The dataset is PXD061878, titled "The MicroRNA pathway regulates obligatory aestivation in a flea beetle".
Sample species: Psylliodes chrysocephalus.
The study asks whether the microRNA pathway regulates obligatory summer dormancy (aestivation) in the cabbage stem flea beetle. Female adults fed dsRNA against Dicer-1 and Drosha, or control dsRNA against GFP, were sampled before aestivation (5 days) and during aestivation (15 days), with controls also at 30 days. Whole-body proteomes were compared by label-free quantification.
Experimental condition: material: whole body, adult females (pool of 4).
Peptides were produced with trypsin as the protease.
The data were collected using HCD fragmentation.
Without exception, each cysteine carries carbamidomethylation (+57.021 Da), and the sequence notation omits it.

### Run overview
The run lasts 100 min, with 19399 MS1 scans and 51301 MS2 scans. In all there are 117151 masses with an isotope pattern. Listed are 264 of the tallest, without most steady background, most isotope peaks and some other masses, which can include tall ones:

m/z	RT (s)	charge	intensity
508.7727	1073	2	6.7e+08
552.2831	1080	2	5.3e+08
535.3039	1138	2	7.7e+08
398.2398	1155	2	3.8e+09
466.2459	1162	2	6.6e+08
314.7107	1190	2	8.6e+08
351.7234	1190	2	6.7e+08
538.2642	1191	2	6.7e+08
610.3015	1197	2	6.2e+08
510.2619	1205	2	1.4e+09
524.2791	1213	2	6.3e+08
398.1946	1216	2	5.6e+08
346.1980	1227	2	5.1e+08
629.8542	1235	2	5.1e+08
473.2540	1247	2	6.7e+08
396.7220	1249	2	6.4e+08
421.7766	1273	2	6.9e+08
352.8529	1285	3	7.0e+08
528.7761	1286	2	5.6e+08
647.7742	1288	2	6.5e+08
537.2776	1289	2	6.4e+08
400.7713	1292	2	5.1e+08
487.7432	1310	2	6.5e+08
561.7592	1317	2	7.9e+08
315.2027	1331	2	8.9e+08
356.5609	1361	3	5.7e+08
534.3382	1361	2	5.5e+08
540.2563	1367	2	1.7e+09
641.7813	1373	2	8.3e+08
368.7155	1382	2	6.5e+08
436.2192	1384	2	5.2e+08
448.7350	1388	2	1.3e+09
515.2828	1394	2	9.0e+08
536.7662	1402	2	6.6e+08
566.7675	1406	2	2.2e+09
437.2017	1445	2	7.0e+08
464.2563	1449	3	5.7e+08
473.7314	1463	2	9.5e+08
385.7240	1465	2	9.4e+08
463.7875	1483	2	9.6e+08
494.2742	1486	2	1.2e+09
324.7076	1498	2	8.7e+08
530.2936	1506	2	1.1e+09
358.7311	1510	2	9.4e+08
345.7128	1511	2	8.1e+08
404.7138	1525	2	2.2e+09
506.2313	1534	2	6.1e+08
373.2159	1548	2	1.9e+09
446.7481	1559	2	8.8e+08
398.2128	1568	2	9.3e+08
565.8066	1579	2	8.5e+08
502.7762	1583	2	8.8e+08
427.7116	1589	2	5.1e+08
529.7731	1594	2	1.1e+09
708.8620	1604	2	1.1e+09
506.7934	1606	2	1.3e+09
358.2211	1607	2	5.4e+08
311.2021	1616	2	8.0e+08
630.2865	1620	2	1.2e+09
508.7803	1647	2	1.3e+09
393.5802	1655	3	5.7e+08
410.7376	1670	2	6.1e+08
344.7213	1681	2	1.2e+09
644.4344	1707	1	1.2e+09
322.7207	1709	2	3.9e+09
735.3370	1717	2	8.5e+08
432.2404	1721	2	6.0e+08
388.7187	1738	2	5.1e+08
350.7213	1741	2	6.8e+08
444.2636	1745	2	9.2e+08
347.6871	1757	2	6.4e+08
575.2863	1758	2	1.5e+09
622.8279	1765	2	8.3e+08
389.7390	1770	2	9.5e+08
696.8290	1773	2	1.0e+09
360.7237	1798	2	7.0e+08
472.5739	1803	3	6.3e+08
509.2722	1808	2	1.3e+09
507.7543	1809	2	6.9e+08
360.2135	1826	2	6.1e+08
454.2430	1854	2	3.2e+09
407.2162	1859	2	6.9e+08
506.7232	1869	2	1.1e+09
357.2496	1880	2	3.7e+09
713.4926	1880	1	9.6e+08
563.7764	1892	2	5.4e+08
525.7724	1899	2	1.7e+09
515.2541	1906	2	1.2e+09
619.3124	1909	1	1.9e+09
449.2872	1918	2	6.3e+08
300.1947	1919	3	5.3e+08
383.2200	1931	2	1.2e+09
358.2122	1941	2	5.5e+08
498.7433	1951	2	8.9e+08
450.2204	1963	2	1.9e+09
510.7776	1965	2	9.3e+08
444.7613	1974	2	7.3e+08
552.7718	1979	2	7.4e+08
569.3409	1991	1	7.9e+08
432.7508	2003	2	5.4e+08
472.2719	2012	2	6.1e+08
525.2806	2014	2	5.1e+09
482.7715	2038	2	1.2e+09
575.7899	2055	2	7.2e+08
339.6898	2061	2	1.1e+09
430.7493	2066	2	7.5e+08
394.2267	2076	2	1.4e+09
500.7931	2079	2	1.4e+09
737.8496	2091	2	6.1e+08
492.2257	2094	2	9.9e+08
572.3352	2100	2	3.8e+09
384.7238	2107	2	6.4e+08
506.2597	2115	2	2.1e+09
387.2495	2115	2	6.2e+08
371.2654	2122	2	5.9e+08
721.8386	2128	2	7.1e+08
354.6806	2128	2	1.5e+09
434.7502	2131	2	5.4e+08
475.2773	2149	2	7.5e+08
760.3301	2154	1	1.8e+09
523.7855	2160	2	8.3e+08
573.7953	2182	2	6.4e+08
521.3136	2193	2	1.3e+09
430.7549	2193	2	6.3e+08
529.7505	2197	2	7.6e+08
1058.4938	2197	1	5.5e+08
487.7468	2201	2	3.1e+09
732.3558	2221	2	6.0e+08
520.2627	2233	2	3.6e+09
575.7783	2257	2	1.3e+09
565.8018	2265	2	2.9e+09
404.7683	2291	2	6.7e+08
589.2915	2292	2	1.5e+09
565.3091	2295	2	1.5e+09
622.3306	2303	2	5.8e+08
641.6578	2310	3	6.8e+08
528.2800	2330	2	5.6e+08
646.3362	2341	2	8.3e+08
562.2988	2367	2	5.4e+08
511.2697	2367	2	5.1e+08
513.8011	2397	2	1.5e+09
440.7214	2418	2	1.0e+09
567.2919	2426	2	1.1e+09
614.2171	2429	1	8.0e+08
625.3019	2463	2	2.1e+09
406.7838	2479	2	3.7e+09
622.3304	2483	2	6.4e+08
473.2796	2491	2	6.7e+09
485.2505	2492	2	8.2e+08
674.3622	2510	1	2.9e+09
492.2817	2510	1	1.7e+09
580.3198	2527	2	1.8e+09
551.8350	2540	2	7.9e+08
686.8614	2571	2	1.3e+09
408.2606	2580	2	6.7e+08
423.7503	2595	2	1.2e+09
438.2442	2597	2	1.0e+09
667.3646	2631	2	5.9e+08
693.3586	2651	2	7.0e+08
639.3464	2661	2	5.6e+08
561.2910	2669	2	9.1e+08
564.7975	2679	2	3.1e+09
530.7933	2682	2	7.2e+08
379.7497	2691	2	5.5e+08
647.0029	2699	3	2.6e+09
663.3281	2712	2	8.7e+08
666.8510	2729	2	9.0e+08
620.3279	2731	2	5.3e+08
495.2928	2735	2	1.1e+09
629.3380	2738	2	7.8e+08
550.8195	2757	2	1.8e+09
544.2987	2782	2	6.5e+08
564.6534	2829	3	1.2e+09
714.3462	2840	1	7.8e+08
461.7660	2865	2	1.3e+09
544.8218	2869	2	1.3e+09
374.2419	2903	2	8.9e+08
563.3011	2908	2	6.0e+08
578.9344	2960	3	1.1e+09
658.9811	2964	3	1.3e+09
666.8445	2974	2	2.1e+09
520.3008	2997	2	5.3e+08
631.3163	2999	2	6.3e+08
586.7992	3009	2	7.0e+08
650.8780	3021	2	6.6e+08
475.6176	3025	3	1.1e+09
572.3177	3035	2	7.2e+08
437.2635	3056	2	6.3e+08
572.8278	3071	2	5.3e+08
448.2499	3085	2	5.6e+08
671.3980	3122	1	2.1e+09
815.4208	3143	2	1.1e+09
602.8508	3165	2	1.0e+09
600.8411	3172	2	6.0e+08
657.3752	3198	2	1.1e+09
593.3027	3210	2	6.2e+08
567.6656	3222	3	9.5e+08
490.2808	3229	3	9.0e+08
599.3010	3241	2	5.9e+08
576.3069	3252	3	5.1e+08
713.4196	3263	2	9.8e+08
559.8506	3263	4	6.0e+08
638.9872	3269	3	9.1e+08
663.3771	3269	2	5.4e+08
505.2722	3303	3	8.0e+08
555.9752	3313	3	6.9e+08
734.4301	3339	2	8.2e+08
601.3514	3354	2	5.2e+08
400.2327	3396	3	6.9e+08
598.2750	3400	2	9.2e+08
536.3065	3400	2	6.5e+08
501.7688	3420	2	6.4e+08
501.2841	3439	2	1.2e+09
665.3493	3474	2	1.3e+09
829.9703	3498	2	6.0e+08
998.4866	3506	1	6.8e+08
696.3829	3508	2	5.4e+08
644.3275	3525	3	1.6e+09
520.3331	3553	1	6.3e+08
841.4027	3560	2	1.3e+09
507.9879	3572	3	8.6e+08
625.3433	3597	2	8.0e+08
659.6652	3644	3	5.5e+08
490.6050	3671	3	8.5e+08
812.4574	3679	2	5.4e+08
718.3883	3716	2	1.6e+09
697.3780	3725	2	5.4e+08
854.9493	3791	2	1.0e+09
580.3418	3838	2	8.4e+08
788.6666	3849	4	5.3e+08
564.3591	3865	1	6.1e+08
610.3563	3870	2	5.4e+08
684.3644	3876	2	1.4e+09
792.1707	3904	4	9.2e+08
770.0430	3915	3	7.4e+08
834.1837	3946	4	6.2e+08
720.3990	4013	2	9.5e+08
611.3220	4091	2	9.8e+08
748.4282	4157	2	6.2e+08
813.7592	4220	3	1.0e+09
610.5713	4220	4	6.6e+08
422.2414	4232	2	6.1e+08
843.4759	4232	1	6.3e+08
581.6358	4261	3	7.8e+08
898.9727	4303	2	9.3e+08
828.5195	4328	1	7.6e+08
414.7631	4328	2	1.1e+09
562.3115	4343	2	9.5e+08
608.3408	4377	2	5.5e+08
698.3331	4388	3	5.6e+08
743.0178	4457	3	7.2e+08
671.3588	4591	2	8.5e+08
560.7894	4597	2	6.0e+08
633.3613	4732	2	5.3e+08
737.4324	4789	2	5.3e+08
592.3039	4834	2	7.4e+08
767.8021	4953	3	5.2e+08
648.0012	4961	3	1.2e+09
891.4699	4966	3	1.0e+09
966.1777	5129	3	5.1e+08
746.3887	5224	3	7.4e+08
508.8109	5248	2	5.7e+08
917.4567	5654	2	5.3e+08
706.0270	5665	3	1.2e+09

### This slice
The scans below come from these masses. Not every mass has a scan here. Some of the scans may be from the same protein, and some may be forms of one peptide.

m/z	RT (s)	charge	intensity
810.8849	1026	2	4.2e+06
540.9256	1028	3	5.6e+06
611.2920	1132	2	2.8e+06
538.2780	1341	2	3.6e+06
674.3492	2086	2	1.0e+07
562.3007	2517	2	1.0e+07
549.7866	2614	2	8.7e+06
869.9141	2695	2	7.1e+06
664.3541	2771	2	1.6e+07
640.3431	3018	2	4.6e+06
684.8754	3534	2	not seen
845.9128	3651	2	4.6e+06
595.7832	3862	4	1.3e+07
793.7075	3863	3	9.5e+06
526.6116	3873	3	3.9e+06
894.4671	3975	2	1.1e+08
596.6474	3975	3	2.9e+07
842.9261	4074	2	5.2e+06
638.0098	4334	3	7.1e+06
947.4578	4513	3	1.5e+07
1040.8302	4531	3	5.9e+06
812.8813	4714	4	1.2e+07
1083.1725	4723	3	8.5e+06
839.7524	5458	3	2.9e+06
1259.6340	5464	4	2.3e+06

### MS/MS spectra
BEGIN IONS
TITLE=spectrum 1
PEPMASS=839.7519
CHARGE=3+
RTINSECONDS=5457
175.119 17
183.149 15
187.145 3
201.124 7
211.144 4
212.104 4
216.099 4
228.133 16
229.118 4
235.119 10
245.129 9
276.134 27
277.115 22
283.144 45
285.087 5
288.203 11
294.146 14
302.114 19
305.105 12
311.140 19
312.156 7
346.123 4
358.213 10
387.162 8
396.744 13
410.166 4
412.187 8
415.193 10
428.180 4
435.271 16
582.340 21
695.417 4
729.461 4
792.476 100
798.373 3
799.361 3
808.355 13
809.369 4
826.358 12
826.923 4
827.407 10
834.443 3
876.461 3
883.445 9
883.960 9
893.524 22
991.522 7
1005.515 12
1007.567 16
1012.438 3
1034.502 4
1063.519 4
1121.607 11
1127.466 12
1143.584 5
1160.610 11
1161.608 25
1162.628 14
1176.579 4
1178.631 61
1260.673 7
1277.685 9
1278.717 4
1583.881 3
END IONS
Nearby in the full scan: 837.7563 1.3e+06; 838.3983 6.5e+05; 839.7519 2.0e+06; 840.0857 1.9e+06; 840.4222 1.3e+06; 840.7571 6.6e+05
Candidate: FYTEDGIWDLVGNNTPIFFIR - 0.99
Ion assignments:
- y1, 175.12
- int(PI-CO), 183.15
- int(DL-CO), 201.12
- int(PI), 211.14
- int(NT), 216.10
- int(DL), 229.12
- a2, 283.14
- y2, 288.20
- int(WD), 302.11
- b2, 311.14
- int(TED), 346.12
- int(PIF), 358.21
- int(GNNT), 387.16
- y6++, 396.74
- b3, 412.19
- y3, 435.27
- y4, 582.34
- y5, 695.42
- y6, 792.48
- b7-H2O, 808.36
- b7, 826.36
- y7, 893.52
- y8, 1007.57
- b8, 1012.44
- y9, 1121.61
- b9, 1127.47
- y10-H2O, 1160.61
- y10-NH3, 1161.61
- y20-H2O++, 1176.58
- y10, 1178.63
- y11-NH3, 1260.67

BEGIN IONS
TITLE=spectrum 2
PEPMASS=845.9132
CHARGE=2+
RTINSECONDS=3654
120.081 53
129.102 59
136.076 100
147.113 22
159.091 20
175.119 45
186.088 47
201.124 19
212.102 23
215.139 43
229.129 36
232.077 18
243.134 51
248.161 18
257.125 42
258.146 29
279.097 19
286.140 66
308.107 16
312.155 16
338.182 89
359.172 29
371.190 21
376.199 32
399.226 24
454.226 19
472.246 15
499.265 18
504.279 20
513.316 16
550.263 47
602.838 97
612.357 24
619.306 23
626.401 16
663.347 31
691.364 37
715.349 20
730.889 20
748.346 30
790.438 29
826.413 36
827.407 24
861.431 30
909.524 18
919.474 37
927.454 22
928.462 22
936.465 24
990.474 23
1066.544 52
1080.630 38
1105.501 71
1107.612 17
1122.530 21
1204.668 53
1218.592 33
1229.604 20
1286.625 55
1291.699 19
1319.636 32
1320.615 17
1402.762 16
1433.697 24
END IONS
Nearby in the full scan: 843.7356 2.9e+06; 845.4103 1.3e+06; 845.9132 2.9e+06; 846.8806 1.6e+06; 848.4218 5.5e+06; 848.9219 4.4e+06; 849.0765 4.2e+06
Candidate: GAGAFGYFEVTNDITK as its M+1 isotope - 0.99
Ion assignments:
- imm F, 120.08
- y1-H2O, 129.10
- imm Y, 136.08
- y1, 147.11
- b3, 186.09
- a4, 229.13
- y2, 248.16
- b4, 257.13
- y6, 691.36
- y7, 790.44
- y8, 919.47
- y9, 1066.54
- y10, 1229.60
- y11, 1286.63
- y12, 1433.70

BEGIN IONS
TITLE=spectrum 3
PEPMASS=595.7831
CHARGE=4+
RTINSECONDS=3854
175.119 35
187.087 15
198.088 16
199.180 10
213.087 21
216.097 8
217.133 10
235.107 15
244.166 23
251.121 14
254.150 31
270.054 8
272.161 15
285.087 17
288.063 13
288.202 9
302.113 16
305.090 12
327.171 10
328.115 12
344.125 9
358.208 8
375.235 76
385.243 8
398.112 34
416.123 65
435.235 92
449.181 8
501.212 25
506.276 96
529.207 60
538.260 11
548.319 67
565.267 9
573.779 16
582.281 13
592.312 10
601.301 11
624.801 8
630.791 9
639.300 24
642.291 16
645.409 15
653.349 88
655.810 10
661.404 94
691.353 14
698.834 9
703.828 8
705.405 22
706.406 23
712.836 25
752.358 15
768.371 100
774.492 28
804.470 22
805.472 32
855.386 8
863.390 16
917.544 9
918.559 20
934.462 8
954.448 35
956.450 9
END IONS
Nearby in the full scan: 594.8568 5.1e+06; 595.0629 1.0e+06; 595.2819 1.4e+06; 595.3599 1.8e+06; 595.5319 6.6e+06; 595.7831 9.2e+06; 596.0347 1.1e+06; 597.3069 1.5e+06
Candidate: NPQTHLKDPDMFWDFMSLR as its M+2 isotope - 0.99
Ion assignments:
- y1, 175.12
- y2, 288.20
- y5++, 327.17
- int(DPD), 328.12
- int(PDM), 344.13
- y3-NH3, 358.21
- y3, 375.24
- int(FWD), 449.18
- y4, 506.28
- b10-NH3++, 565.27
- b10++, 573.78
- b11-NH3++, 630.79
- b11++, 639.30
- y5, 653.35
- b6, 691.35
- b12-H2O++, 703.83
- int(PQTHLK), 705.41
- int(PQTHLK) isotope, 706.41
- b12++, 712.84
- y6, 768.37
- b14++, 863.39
- b8, 934.46
- y7, 954.45

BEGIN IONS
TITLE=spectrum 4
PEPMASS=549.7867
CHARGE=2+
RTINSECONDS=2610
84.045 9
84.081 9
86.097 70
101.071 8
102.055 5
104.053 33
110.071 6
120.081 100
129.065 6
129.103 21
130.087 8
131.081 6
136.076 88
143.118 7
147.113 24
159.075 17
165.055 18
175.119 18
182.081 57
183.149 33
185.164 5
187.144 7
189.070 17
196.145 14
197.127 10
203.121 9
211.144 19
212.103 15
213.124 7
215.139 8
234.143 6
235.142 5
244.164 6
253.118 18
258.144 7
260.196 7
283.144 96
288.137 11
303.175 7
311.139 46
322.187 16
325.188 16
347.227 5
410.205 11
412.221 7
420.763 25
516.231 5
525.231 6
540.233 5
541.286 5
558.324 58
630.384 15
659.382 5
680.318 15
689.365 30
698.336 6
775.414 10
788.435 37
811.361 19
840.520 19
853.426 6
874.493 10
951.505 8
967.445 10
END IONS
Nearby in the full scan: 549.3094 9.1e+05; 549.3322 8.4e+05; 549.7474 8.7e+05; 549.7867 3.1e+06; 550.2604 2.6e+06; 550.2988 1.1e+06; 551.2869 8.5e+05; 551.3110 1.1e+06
Candidate: FYVMPNLSK - 0.99
Ion assignments:
- imm K-NH3, 84.08
- imm L/I, 86.10
- imm M, 104.05
- imm F, 120.08
- y1-H2O, 129.10
- y1-NH3, 130.09
- imm Y, 136.08
- y1, 147.11
- int(PN), 212.10
- y2, 234.14
- a2, 283.14
- b2, 311.14
- int(PNL), 325.19
- y3, 347.23
- b3, 410.21
- int(PNLS), 412.22
- y5, 558.32
- y6, 689.37
- y7, 788.44
- y8, 951.51

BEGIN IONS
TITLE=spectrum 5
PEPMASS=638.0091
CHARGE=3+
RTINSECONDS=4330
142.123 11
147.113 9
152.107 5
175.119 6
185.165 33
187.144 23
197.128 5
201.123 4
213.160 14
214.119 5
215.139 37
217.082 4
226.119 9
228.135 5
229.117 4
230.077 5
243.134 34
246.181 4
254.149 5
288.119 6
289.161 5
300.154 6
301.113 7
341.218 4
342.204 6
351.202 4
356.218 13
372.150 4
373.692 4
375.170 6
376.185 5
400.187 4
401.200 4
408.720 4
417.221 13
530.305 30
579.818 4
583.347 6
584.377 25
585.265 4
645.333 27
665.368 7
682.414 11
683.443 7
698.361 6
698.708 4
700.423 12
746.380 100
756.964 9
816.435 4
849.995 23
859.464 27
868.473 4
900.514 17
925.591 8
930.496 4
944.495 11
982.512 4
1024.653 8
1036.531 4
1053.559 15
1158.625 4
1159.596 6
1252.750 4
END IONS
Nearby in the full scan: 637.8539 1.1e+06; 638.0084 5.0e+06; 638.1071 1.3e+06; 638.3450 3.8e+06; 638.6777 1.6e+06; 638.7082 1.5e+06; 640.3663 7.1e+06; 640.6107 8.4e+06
Candidate: LEILNVADNAITDIQNR - 0.99
Ion assignments:
- y1, 175.12
- int(DI-CO), 201.12
- int(NV), 214.12
- a2, 215.14
- int(TD), 217.08
- int(LN), 228.14
- int(DI), 229.12
- int(DN), 230.08
- b2, 243.13
- y2, 289.16
- int(ADN), 301.11
- int(ILN), 341.22
- b3, 356.22
- int(ADNA), 372.15
- y6++, 373.69
- int(AITD), 401.20
- y3, 417.22
- y4, 530.31
- b5, 583.35
- y5, 645.33
- b6, 682.41
- y6, 746.38
- y7, 859.46
- b8, 868.47
- y8, 930.50
- b9, 982.51
- b10-NH3, 1036.53
- b10, 1053.56

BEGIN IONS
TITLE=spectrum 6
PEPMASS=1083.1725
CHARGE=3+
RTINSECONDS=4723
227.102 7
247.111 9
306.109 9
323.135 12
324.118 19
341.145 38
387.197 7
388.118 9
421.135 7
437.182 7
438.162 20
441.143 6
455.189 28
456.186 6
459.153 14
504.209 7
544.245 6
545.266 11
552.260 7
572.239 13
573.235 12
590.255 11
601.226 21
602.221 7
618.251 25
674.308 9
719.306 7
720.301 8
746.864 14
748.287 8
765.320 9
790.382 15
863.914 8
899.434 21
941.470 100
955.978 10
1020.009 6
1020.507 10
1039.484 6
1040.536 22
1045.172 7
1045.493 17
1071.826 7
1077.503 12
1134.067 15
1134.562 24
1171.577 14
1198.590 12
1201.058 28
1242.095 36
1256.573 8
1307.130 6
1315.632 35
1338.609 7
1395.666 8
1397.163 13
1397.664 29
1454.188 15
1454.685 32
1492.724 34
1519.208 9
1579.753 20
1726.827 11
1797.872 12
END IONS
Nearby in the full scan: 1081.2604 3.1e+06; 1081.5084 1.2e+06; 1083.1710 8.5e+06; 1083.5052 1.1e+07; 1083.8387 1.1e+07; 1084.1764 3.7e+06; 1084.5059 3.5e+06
Candidate: NPENYFSEVEQIAFSPSHMVPGIEASPDR - 0.99
Ion assignments:
- int(PE), 227.10
- b3-H2O, 323.14
- b3-NH3, 324.12
- b3, 341.15
- y3, 387.20
- b4-H2O, 437.18
- b4-NH3, 438.16
- b4, 455.19
- int(PENY), 504.21
- y5, 545.27
- int(PSHMV), 552.26
- a5, 590.26
- b5-NH3, 601.23
- b5, 618.25
- y6, 674.31
- y14++, 746.86
- b6-NH3, 748.29
- b6, 765.32
- y15++, 790.38
- y16++, 863.91
- y17++, 899.43
- y9, 941.47
- y18++, 955.98
- y19++, 1020.01
- y19++ isotope, 1020.51
- y10, 1040.54
- precursor-NH3+++, 1077.50
- y21++, 1134.07
- y21++ isotope, 1134.56
- y11, 1171.58
- y22++, 1198.59
- y23++, 1242.10
- y24-NH3++, 1307.13
- y24++, 1315.63
- y13, 1395.67
- y25++, 1397.16
- y25++ isotope, 1397.66
- y26++, 1454.19
- y26++ isotope, 1454.69
- y14, 1492.72
- y15, 1579.75
- y16, 1726.83
- y17, 1797.87

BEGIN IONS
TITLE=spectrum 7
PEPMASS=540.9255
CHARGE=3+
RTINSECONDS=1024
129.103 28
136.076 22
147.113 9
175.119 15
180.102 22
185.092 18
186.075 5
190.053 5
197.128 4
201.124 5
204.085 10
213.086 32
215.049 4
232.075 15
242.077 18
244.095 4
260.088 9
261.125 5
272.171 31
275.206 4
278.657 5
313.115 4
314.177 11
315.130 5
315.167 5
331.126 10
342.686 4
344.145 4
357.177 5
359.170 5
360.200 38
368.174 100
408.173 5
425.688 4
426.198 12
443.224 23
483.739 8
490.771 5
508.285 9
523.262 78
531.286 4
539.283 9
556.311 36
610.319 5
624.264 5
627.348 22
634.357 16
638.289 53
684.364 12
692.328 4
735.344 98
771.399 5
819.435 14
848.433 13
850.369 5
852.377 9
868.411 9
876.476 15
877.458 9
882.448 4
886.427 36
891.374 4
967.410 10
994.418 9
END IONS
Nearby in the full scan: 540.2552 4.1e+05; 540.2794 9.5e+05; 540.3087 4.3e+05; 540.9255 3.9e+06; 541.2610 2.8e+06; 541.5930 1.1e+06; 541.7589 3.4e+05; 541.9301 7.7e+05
Candidate: KADQLAGSDPDYANR - 0.99
Ion assignments:
- imm Y, 136.08
- y1, 175.12
- int(DP-CO), 185.09
- int(DP), 213.09
- int(GSD-H2O), 242.08
- int(DQ), 244.10
- int(GSD), 260.09
- b5++, 278.66
- b6++, 314.18
- int(ADQ), 315.13
- b3, 315.17
- int(AGSD), 331.13
- b7++, 342.69
- int(DQL), 357.18
- y6-H2O++, 359.17
- y3, 360.20
- y6++, 368.17
- y7++, 425.69
- b4-NH3, 426.20
- b4, 443.22
- y4, 523.26
- b5-NH3, 539.28
- b5, 556.31
- b6-NH3, 610.32
- b6, 627.35
- y5, 638.29
- b7, 684.36
- y6, 735.34
- b8, 771.40
- y7, 850.37
- b9-H2O, 868.41
- b9, 886.43
- y9, 994.42

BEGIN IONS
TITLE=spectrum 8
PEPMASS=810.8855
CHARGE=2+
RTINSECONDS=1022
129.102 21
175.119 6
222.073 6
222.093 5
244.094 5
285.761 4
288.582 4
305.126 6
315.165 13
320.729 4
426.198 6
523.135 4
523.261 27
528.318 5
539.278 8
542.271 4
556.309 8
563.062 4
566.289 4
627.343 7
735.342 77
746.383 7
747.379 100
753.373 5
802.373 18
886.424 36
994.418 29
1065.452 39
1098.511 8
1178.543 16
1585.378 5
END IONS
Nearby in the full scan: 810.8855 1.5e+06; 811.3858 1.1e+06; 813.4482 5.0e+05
The same neutral mass as scan 7, at another charge and at about the same time. Recurring here: scan 7's b3, b5, b6, b9, y1, y4, y6 and y9.
Candidate: KADQLAGSDPDYANR - 0.99
Ion assignments:
- y1, 175.12
- int(DQ), 244.09
- b3, 315.17
- b4-NH3, 426.20
- y4, 523.26
- b5-NH3, 539.28
- b5, 556.31
- b6, 627.34
- y6, 735.34
- precursor-NH3++, 802.37
- b9, 886.42
- y9, 994.42
- y10, 1065.45
- b11, 1098.51
- y11, 1178.54

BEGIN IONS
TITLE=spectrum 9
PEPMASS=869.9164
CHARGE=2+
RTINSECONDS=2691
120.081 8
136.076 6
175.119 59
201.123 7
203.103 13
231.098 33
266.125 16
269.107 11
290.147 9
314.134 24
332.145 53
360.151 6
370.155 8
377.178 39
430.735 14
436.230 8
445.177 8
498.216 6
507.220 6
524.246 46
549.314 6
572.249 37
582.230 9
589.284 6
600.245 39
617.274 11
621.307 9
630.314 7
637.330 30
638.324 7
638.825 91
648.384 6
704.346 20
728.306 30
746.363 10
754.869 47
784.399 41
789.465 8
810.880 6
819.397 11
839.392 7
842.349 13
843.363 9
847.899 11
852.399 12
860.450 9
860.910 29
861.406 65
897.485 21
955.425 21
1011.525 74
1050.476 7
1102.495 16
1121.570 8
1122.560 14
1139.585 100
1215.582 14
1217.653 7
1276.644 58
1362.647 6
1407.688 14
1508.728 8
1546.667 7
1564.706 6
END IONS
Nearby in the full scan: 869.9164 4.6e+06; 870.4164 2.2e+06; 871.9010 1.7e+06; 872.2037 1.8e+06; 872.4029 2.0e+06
Candidate: TETMHQNLFLFSDR - 0.99
Ion assignments:
- imm F, 120.08
- y1, 175.12
- a2, 203.10
- b2, 231.10
- int(HQ), 266.13
- int(MH), 269.11
- y2, 290.15
- b3-H2O, 314.13
- b3, 332.15
- y3-NH3, 360.15
- int(TMH), 370.16
- y3, 377.18
- b4-H2O, 445.18
- int(TMHQ), 498.22
- y4-NH3, 507.22
- y4, 524.25
- a5, 572.25
- b5-H2O, 582.23
- b5, 600.25
- y10-NH3++, 630.31
- y5, 637.33
- y10++, 638.83
- y11++, 704.35
- b6, 728.31
- y12-NH3++, 746.36
- y12++, 754.87
- y6, 784.40
- y13-NH3++, 810.88
- y13++, 819.40
- b7, 842.35
- precursor-H2O++, 860.91
- precursor-NH3++, 861.41
- y7, 897.49
- b8, 955.43
- y8, 1011.53
- b9, 1102.50
- y9-H2O, 1121.57
- y9-NH3, 1122.56
- y9, 1139.59
- b10, 1215.58
- y10, 1276.64
- b11, 1362.65
- y11, 1407.69
- y12, 1508.73
- b13, 1564.71

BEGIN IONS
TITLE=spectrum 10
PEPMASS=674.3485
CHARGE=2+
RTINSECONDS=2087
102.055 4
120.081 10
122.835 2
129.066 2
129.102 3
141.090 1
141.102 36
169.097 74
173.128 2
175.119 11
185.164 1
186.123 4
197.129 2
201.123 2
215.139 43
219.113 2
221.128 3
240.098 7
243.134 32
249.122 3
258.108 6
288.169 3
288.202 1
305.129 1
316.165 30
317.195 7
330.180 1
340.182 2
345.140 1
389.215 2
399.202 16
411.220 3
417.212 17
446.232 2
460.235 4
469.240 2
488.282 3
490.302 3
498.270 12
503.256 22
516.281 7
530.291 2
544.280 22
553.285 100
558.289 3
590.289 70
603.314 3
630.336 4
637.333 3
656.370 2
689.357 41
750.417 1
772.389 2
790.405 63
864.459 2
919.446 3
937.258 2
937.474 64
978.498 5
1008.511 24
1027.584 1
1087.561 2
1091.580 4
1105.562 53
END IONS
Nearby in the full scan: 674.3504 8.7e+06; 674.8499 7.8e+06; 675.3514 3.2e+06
Candidate: LEPAFTVSGEAAR - 0.99
Ion assignments:
- imm E, 102.06
- imm F, 120.08
- int(PA-CO), 141.10
- int(PA), 169.10
- int(TV-CO), 173.13
- y1, 175.12
- int(TV), 201.12
- a2, 215.14
- int(AF), 219.11
- int(FT-CO), 221.13
- b2, 243.13
- int(FT), 249.12
- int(PAF), 316.17
- y3, 317.20
- b3, 340.18
- int(SGEA), 345.14
- b4, 411.22
- int(PAFT), 417.21
- y4, 446.23
- y9-H2O++, 460.24
- y9++, 469.24
- y5, 503.26
- int(PAFTV), 516.28
- y11-H2O++, 544.28
- y11++, 553.29
- b5, 558.29
- y6, 590.29
- int(PAFTVS), 603.31
- y7, 689.36
- y8-H2O, 772.39
- y8, 790.41
- y9, 937.47
- y10, 1008.51
- y11-H2O, 1087.56
- y11, 1105.56
Another precursor seems to contribute: EQLNNLM(+15.99)TTLR [z=2] - b2 258.11, y2 288.20, y5 637.33, y6 750.42, y7 864.46, y8 978.50, y9 1091.58

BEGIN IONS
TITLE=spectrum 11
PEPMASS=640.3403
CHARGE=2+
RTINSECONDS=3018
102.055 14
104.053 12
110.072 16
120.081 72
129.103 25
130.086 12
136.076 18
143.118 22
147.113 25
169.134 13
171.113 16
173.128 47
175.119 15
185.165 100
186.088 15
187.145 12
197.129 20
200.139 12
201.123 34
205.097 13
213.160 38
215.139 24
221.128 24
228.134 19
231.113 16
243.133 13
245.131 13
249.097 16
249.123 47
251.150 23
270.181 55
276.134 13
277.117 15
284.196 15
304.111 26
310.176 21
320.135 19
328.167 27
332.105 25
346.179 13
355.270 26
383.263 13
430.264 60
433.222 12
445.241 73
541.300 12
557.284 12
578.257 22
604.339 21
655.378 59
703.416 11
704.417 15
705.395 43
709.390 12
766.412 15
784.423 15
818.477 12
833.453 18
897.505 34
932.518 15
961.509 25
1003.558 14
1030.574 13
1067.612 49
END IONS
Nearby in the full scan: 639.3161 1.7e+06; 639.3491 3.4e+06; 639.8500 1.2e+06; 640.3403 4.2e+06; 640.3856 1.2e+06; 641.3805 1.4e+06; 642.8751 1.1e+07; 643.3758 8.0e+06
Candidate: EFANIFQPSVK - 0.99
Ion assignments:
- a1, 102.06
- imm F, 120.08
- y1-H2O, 129.10
- y1-NH3, 130.09
- y1, 147.11
- a2, 249.12
- b2, 277.12
- y4, 430.26
- y5-NH3, 541.30
- y6, 705.40
- y7, 818.48
- y8, 932.52
- y9, 1003.56
Another precursor seems to contribute: VIGILEPLPSNK [z=2] - b2 213.16, b3 270.18, b4 383.26, y4 445.24, y6 655.38, y7 784.42, y8 897.51, y10 1067.61

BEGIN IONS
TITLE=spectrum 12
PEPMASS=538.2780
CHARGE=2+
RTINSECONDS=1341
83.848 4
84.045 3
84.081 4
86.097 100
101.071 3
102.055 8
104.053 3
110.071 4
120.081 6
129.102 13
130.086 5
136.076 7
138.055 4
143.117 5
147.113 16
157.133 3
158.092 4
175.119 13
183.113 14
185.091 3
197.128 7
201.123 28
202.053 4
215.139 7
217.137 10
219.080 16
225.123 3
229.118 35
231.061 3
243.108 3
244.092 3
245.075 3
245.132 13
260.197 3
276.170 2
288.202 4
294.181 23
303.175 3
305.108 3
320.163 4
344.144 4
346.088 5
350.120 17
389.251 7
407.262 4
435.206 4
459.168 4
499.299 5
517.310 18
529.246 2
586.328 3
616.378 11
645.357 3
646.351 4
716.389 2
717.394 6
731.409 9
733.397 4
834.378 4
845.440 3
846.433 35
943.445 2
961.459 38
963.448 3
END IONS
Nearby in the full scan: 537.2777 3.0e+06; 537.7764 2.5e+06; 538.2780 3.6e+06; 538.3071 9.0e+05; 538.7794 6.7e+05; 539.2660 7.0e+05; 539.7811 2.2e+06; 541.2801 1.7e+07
Candidate: IDDDVQTIR as its M+1 isotope - 0.99
Ion assignments:
- imm Q-NH3, 84.05
- imm L/I, 86.10
- imm Q, 101.07
- y1-NH3, 158.09
- y1, 175.12
- int(TI-H2O), 197.13
- a2, 201.12
- int(TI), 215.14
- b2, 229.12
- int(DD), 231.06
- y2, 288.20
- b3, 344.14
- int(DDD), 346.09
- y3, 389.25
- b4, 459.17
- y4-H2O, 499.30
- y4, 517.31
- y5, 616.38
- y6, 731.41
- y7, 846.43
- y8-H2O, 943.45
- y8, 961.46

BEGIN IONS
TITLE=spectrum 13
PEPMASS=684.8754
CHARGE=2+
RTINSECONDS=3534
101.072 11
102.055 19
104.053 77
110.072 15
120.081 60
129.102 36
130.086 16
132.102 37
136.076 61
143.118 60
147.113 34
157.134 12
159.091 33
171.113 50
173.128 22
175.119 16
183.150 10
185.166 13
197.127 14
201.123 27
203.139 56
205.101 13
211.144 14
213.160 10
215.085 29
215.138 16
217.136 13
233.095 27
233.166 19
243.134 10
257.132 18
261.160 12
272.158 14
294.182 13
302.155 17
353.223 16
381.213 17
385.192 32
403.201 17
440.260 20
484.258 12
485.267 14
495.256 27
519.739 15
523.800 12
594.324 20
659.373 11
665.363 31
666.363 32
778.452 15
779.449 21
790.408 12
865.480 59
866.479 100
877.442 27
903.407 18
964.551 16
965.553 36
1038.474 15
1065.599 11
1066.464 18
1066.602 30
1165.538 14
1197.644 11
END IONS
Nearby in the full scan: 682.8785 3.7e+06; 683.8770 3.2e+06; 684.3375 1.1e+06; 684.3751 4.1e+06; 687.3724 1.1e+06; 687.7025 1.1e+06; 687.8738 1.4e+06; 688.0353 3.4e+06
Candidate: GLMTVSLAVNSFK as its M+2 isotope - 0.99
Ion assignments:
- imm M, 104.05
- imm F, 120.08
- y1-H2O, 129.10
- y1-NH3, 130.09
- a2, 143.12
- y1, 147.11
- b2, 171.11
- y2, 294.18
- b3, 302.16
- y3, 381.21
- b4-H2O, 385.19
- b4, 403.20
- b5-H2O, 484.26
- y4, 495.26
- y5, 594.32
- y6, 665.36
- y6 isotope, 666.36
- y7, 778.45
- y7 isotope, 779.45
- y8, 865.48
- y8 isotope, 866.48
- y9, 964.55
- y9 isotope, 965.55
- y10, 1065.60
- y10 isotope, 1066.60

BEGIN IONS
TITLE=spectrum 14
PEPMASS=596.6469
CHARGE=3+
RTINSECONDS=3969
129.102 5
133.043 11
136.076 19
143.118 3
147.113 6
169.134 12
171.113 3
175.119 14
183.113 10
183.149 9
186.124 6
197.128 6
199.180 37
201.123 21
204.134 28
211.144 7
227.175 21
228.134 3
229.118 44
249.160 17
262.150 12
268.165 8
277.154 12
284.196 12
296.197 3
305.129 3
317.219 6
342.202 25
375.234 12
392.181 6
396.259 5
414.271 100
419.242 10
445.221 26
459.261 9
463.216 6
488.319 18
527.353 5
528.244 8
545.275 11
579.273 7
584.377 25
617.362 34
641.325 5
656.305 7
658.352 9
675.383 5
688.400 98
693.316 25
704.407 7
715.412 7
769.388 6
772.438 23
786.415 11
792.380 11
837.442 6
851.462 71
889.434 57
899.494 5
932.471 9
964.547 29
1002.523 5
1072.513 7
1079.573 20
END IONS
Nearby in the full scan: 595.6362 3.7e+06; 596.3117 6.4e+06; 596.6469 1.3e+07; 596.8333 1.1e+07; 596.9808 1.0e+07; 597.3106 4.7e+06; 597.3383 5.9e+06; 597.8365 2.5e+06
Candidate: LGPNYLQLPVNCPFR - 0.99
Ion assignments:
- imm C(cam), 133.04
- imm Y, 136.08
- a2, 143.12
- b2, 171.11
- y1, 175.12
- b3, 268.17
- y3, 419.24
- y7++, 445.22
- b5-NH3, 528.24
- b5, 545.28
- y4, 579.27
- b6-NH3, 641.33
- b6, 658.35
- y5, 693.32
- b7-NH3, 769.39
- b7, 786.42
- y6, 792.38
- y7, 889.43
- b8, 899.49
- y8, 1002.52
Another precursor seems to contribute: LDLYAELLSR [z=2] - b2 229.12, y2 262.15, b3 342.20, y3 375.23, y4 488.32, y5 617.36, y6 688.40, y7 851.46, y8 964.55, y9 1079.57

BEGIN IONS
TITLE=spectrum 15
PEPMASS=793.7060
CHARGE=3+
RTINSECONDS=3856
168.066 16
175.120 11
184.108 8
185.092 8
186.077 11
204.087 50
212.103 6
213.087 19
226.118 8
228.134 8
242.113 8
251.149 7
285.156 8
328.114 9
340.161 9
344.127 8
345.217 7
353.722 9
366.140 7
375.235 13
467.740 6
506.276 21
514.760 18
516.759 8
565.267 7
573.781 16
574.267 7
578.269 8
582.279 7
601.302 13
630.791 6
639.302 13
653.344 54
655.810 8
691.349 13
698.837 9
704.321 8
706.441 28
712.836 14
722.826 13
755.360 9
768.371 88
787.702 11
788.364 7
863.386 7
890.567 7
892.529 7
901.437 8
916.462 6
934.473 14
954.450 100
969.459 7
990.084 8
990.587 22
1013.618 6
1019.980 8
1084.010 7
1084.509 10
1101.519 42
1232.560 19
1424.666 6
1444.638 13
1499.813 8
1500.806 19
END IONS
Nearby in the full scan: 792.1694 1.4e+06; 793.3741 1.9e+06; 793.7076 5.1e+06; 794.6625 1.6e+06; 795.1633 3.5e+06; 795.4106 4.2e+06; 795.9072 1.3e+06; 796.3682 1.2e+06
Candidate: NPQTHLKDPDMFWDFMSLR as its M+1 isotope - 0.99
Ion assignments:
- y1, 175.12
- a2, 184.11
- int(DP-CO), 185.09
- b2, 212.10
- int(DP), 213.09
- int(PQ), 226.12
- int(HL), 251.15
- int(DPD), 328.11
- b3, 340.16
- int(PDM), 344.13
- y3, 375.24
- b8++, 467.74
- y4, 506.28
- b10-NH3++, 565.27
- b10++, 573.78
- b5, 578.27
- b11-NH3++, 630.79
- b11++, 639.30
- y5, 653.34
- b6, 691.35
- b12-NH3++, 704.32
- b12++, 712.84
- y11++, 722.83
- y18+++, 755.36
- y6, 768.37
- precursor-NH3+++, 787.70
- b14++, 863.39
- b8-H2O, 916.46
- b8, 934.47
- y7, 954.45
- y15++, 969.46
- y16++, 1019.98
- y17++, 1084.01
- y17++ isotope, 1084.51
- y8, 1101.52
- y9, 1232.56
- b12, 1424.67
- y11, 1444.64

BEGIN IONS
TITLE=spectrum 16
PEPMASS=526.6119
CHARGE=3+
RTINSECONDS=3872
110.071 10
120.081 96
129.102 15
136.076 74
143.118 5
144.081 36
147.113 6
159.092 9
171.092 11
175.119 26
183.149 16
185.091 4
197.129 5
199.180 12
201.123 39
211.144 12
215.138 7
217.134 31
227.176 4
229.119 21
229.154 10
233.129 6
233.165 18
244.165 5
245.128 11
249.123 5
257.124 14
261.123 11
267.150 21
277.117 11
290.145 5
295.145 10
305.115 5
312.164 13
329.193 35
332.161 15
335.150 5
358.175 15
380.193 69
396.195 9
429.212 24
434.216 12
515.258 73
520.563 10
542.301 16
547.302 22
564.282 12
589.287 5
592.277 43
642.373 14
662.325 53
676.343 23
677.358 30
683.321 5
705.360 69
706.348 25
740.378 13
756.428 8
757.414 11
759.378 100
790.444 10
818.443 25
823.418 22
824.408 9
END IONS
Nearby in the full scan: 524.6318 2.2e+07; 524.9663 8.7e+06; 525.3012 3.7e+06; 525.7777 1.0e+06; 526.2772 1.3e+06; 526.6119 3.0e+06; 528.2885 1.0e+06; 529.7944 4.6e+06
Candidate: IPPYAYLPFGEGPR as its M+1 isotope - 0.99
Ion assignments:
- imm F, 120.08
- imm Y, 136.08
- y1, 175.12
- a2, 183.15
- b2, 211.14
- int(PF-CO), 217.13
- int(PY-CO), 233.13
- int(PF), 245.13
- y5-H2O++, 249.12
- int(PY), 261.12
- y3-NH3, 312.16
- y3, 329.19
- int(PYA), 332.16
- int(PPY), 358.18
- y7++, 380.19
- int(PPYA), 429.21
- y5, 515.26
- b5, 542.30
- int(PPYAY), 592.28
- y6, 662.33
- b6, 705.36
- y7, 759.38
- a7, 790.44
- b7, 818.44

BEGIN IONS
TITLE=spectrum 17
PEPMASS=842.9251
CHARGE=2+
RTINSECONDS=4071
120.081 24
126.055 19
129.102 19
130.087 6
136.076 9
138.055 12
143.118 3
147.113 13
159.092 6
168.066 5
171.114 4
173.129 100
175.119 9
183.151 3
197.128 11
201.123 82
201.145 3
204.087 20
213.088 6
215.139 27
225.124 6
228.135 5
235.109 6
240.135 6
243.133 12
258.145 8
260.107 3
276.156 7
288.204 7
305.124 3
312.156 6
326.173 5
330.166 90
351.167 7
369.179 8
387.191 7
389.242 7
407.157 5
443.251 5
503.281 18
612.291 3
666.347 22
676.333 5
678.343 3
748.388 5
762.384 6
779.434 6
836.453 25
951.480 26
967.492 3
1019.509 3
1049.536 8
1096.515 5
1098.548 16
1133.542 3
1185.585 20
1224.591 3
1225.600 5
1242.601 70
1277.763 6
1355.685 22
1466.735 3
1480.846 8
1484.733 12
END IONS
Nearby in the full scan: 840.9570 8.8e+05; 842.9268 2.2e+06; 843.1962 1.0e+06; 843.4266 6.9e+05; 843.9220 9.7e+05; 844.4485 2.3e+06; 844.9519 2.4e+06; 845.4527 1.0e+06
Candidate: SIEIGSFDGLYNLEK - 0.99
Ion assignments:
- imm F, 120.08
- y1-H2O, 129.10
- y1-NH3, 130.09
- imm Y, 136.08
- int(IG-CO), 143.12
- y1, 147.11
- int(IG), 171.11
- a2, 173.13
- b2, 201.12
- int(IE-CO), 215.14
- int(IE-H2O), 225.12
- int(NL), 228.14
- int(SF), 235.11
- int(IE), 243.13
- y2-H2O, 258.15
- y2, 276.16
- b3-H2O, 312.16
- b3, 330.17
- int(EIGS), 387.19
- y3, 389.24
- int(GSFD), 407.16
- b4, 443.25
- y4, 503.28
- y5, 666.35
- y12++, 678.34
- y6, 779.43
- y7, 836.45
- y8, 951.48
- b10, 1019.51
- y9, 1098.55
- y10, 1185.59
- y11-H2O, 1224.59
- y11, 1242.60
- y12, 1355.69
- y13, 1484.73

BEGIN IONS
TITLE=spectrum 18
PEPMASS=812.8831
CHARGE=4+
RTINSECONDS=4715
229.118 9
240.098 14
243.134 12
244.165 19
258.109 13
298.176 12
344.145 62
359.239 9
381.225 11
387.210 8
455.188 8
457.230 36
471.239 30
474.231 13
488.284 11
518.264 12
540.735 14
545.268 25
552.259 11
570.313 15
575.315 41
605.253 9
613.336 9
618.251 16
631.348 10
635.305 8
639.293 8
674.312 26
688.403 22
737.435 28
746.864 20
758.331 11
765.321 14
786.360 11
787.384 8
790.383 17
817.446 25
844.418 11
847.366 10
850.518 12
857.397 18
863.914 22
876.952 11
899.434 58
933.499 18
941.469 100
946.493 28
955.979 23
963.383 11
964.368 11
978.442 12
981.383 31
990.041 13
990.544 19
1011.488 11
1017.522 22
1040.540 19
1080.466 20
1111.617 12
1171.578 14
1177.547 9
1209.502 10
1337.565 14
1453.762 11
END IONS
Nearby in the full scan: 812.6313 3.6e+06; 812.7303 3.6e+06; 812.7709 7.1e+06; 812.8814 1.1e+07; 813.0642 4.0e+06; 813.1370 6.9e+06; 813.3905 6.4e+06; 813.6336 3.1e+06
Candidate: NPENYFSEVEQIAFSPSHMVPGIEASPDR as its M+1 isotope - 0.98
Ion assignments:
- int(EV), 229.12
- int(EQ-H2O), 240.10
- int(IE), 243.13
- int(EQ), 258.11
- b4, 455.19
- y9++, 471.24
- y4, 474.23
- y5, 545.27
- int(PSHMV), 552.26
- b5, 618.25
- y6, 674.31
- y14++, 746.86
- b6, 765.32
- y15++, 790.38
- y8, 844.42
- y16++, 863.91
- y17++, 899.43
- y9, 941.47
- y18++, 955.98
- b8-H2O, 963.38
- b8-NH3, 964.37
- y19-NH3++, 1011.49
- y10, 1040.54
- b9, 1080.47
- y11, 1171.58
- b10, 1209.50
- b11, 1337.57

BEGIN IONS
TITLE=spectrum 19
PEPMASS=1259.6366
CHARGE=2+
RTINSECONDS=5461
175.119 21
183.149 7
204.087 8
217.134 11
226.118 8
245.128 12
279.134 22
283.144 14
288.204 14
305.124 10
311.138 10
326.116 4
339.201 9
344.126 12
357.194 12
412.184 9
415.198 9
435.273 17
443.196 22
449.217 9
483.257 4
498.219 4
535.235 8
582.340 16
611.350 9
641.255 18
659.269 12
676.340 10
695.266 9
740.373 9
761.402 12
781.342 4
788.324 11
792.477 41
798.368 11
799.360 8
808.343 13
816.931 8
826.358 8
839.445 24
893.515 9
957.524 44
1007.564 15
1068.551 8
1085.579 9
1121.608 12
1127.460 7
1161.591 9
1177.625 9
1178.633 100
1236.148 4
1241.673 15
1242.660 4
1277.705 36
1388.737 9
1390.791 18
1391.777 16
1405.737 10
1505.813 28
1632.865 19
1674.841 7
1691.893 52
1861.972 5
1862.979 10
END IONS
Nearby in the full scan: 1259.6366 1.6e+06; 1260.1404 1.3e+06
Candidate: FYTEDGIWDLVGNNTPIFFIR as its M+1 isotope - 0.90
Ion assignments:
- y1, 175.12
- a2, 283.14
- y2, 288.20
- b2, 311.14
- int(GIW), 357.19
- b3, 412.18
- int(IWD), 415.20
- y3, 435.27
- y4, 582.34
- b6-H2O, 695.27
- y6, 792.48
- a7, 798.37
- b7-H2O, 808.34
- b7, 826.36
- y7, 893.52
- y8, 1007.56
- y9, 1121.61
- b9, 1127.46
- y10-NH3, 1161.59
- y10, 1178.63
- y11, 1277.71
- y12, 1390.79
- y13, 1505.81
- y14-NH3, 1674.84
- y14, 1691.89
- y16, 1861.97
- y16 isotope, 1862.98

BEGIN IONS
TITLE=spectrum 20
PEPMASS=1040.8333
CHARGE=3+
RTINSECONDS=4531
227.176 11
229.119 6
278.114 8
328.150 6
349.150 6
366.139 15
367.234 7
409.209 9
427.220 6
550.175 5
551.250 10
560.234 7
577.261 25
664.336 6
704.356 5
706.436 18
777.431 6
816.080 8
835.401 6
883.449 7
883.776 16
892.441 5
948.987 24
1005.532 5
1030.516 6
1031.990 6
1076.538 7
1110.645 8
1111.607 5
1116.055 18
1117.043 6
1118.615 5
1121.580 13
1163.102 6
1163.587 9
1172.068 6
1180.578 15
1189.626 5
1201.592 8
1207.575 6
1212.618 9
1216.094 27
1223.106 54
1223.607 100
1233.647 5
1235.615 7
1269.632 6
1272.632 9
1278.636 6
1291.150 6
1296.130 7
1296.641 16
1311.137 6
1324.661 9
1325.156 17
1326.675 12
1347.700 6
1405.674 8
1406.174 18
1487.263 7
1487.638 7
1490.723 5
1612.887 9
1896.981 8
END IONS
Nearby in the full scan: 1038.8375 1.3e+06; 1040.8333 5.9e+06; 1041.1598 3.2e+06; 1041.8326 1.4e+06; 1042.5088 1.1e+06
Candidate: DLYNAIAEGNYPSWTVHIQIMTEQQAK - 0.90
Ion assignments:
- b2, 229.12
- int(YNA), 349.15
- b5-NH3, 560.23
- b5, 577.26
- y6, 704.36
- y7, 835.40
- y16++, 948.99
- y17++, 1030.52
- y9, 1076.54
- y19++, 1116.06
- y20-NH3++, 1172.07
- y20++, 1180.58
- y10, 1189.63
- y21-NH3++, 1207.58
- y21++, 1216.09
- y22++, 1272.63
- y11, 1326.68
- y16, 1896.98

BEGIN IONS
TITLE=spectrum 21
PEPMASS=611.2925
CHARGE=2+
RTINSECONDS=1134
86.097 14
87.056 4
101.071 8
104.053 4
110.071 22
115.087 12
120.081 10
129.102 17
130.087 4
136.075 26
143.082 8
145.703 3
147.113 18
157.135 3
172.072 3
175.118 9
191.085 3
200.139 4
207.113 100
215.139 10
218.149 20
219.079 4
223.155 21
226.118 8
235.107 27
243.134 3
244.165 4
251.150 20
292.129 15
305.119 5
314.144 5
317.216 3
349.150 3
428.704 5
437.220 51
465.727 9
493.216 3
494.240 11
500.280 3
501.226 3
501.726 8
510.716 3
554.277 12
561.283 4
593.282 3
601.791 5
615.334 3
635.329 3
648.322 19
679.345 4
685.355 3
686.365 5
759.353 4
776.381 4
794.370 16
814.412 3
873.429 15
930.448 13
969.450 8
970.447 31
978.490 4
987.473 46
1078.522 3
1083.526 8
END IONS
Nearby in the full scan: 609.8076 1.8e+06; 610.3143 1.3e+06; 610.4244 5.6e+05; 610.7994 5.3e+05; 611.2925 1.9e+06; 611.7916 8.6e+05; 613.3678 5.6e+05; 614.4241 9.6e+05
Candidate: SFGGPQSDEVAK - 0.99
Ion assignments:
- imm Q, 101.07
- imm F, 120.08
- y1-H2O, 129.10
- y1-NH3, 130.09
- y1, 147.11
- y2-H2O, 200.14
- a2, 207.11
- y2, 218.15
- int(PQ), 226.12
- b2, 235.11
- b3, 292.13
- y3, 317.22
- b4, 349.15
- y8-NH3++, 428.70
- y8++, 437.22
- y9++, 465.73
- y10++, 494.24
- y5, 561.28
- y6, 648.32
- y7-NH3, 759.35
- y7, 776.38
- y8, 873.43
- y9, 930.45
- y10-NH3, 970.45
- y10, 987.47

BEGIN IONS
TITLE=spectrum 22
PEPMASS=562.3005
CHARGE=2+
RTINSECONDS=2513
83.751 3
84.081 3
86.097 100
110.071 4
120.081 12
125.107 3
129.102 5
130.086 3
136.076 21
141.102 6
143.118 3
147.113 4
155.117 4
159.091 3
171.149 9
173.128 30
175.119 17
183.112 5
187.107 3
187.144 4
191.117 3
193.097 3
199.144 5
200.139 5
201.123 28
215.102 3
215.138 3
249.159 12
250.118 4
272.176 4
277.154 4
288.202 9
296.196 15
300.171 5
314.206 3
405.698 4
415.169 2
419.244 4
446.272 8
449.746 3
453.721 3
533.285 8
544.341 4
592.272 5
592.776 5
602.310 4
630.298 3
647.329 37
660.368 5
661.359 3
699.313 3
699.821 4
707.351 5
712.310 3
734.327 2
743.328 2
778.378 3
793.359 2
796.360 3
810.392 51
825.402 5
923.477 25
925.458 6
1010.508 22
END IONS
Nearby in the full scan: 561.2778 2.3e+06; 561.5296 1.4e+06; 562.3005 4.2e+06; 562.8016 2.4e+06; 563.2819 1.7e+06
Candidate: LSLYNNMLR - 0.99
Ion assignments:
- imm L/I, 86.10
- imm Y, 136.08
- a2, 173.13
- y1, 175.12
- b2-H2O, 183.11
- b2, 201.12
- int(LY-CO), 249.16
- int(LY), 277.15
- y2, 288.20
- b3-H2O, 296.20
- b3, 314.21
- y6++, 405.70
- y3, 419.24
- y4, 533.29
- y5-NH3, 630.30
- y5, 647.33
- y6-NH3, 793.36
- y6, 810.39
- y7, 923.48
- y8, 1010.51

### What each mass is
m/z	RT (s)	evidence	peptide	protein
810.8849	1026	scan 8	KADQLAGSDPDYANR	Catalase (A0A9P0CCJ7)
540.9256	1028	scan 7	KADQLAGSDPDYANR	Catalase (A0A9P0CCJ7)
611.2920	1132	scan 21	SFGGPQSDEVAK	Catalase (A0A9P0CCJ7)
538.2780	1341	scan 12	IDDDVQTIR as its M+1 isotope	Transporter (A0A9P0CQH8)
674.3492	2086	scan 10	LEPAFTVSGEAAR	Catalase (A0A9P0CCJ7)
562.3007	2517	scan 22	LSLYNNMLR	Uncharacterized protein (A0A9P0CKI1)
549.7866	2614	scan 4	FYVMPNLSK	Transporter (A0A9P0CQH8)
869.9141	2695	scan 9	TETMHQNLFLFSDR	Catalase (A0A9P0CCJ7)
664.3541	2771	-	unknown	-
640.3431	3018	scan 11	EFANIFQPSVK	Cytochrome P450 (A0A9P0CZS2)
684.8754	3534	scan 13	GLMTVSLAVNSFK as its M+2 isotope	Uncharacterized protein (A0A9P0CKI1)
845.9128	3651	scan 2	GAGAFGYFEVTNDITK as its M+1 isotope	Catalase (A0A9P0CCJ7)
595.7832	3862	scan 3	NPQTHLKDPDMFWDFMSLR as its M+2 isotope	Catalase (A0A9P0CCJ7)
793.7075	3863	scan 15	NPQTHLKDPDMFWDFMSLR as its M+1 isotope	Catalase (A0A9P0CCJ7)
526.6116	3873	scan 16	IPPYAYLPFGEGPR as its M+1 isotope	Cytochrome P450 (A0A9P0CZS2)
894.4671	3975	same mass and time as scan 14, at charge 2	LGPNYLQLPVNCPFR	Catalase (A0A9P0CCJ7)
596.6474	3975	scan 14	LGPNYLQLPVNCPFR	Catalase (A0A9P0CCJ7)
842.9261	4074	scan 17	SIEIGSFDGLYNLEK	Uncharacterized protein (A0A9P0CKI1)
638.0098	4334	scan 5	LEILNVADNAITDIQNR	Uncharacterized protein (A0A9P0CKI1)
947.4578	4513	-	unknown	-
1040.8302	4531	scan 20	DLYNAIAEGNYPSWTVHIQIMTEQQAK	Catalase (A0A9P0CCJ7)
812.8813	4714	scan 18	NPENYFSEVEQIAFSPSHMVPGIEASPDR as its M+1 isotope	Catalase (A0A9P0CCJ7)
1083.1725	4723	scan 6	NPENYFSEVEQIAFSPSHMVPGIEASPDR	Catalase (A0A9P0CCJ7)
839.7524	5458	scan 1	FYTEDGIWDLVGNNTPIFFIR	Catalase (A0A9P0CCJ7)
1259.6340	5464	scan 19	FYTEDGIWDLVGNNTPIFFIR as its M+1 isotope	Catalase (A0A9P0CCJ7)

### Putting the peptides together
- Scans 1, 2, 3, 6, 7, 8, 9, 10, 14, 15, 18, 19, 20 and 21: 10 peptides of Catalase (PSYICH_LOCUS2330, A0A9P0CCJ7). These scans cover residues 75-90, 133-153, 168-200, 246-287, 318-346, 363-377, 402-413 and 415-427 of its 503 residues.
- Scans 4 and 12: 2 peptides of Transporter (PSYICH_LOCUS4591, A0A9P0CQH8). These scans cover residues 304-312 and 607-615 of its 628 residues.
- Scans 5, 13, 17 and 22: 4 peptides of Uncharacterized protein (PSYICH_LOCUS6132, A0A9P0CKI1). These scans cover residues 82-105, 189-205 and 237-249 of its 287 residues.
- Scans 11 and 16: 2 peptides of Cytochrome P450 (PSYICH_LOCUS12039, A0A9P0CZS2). These scans cover residues 209-219 and 440-453 of its 509 residues.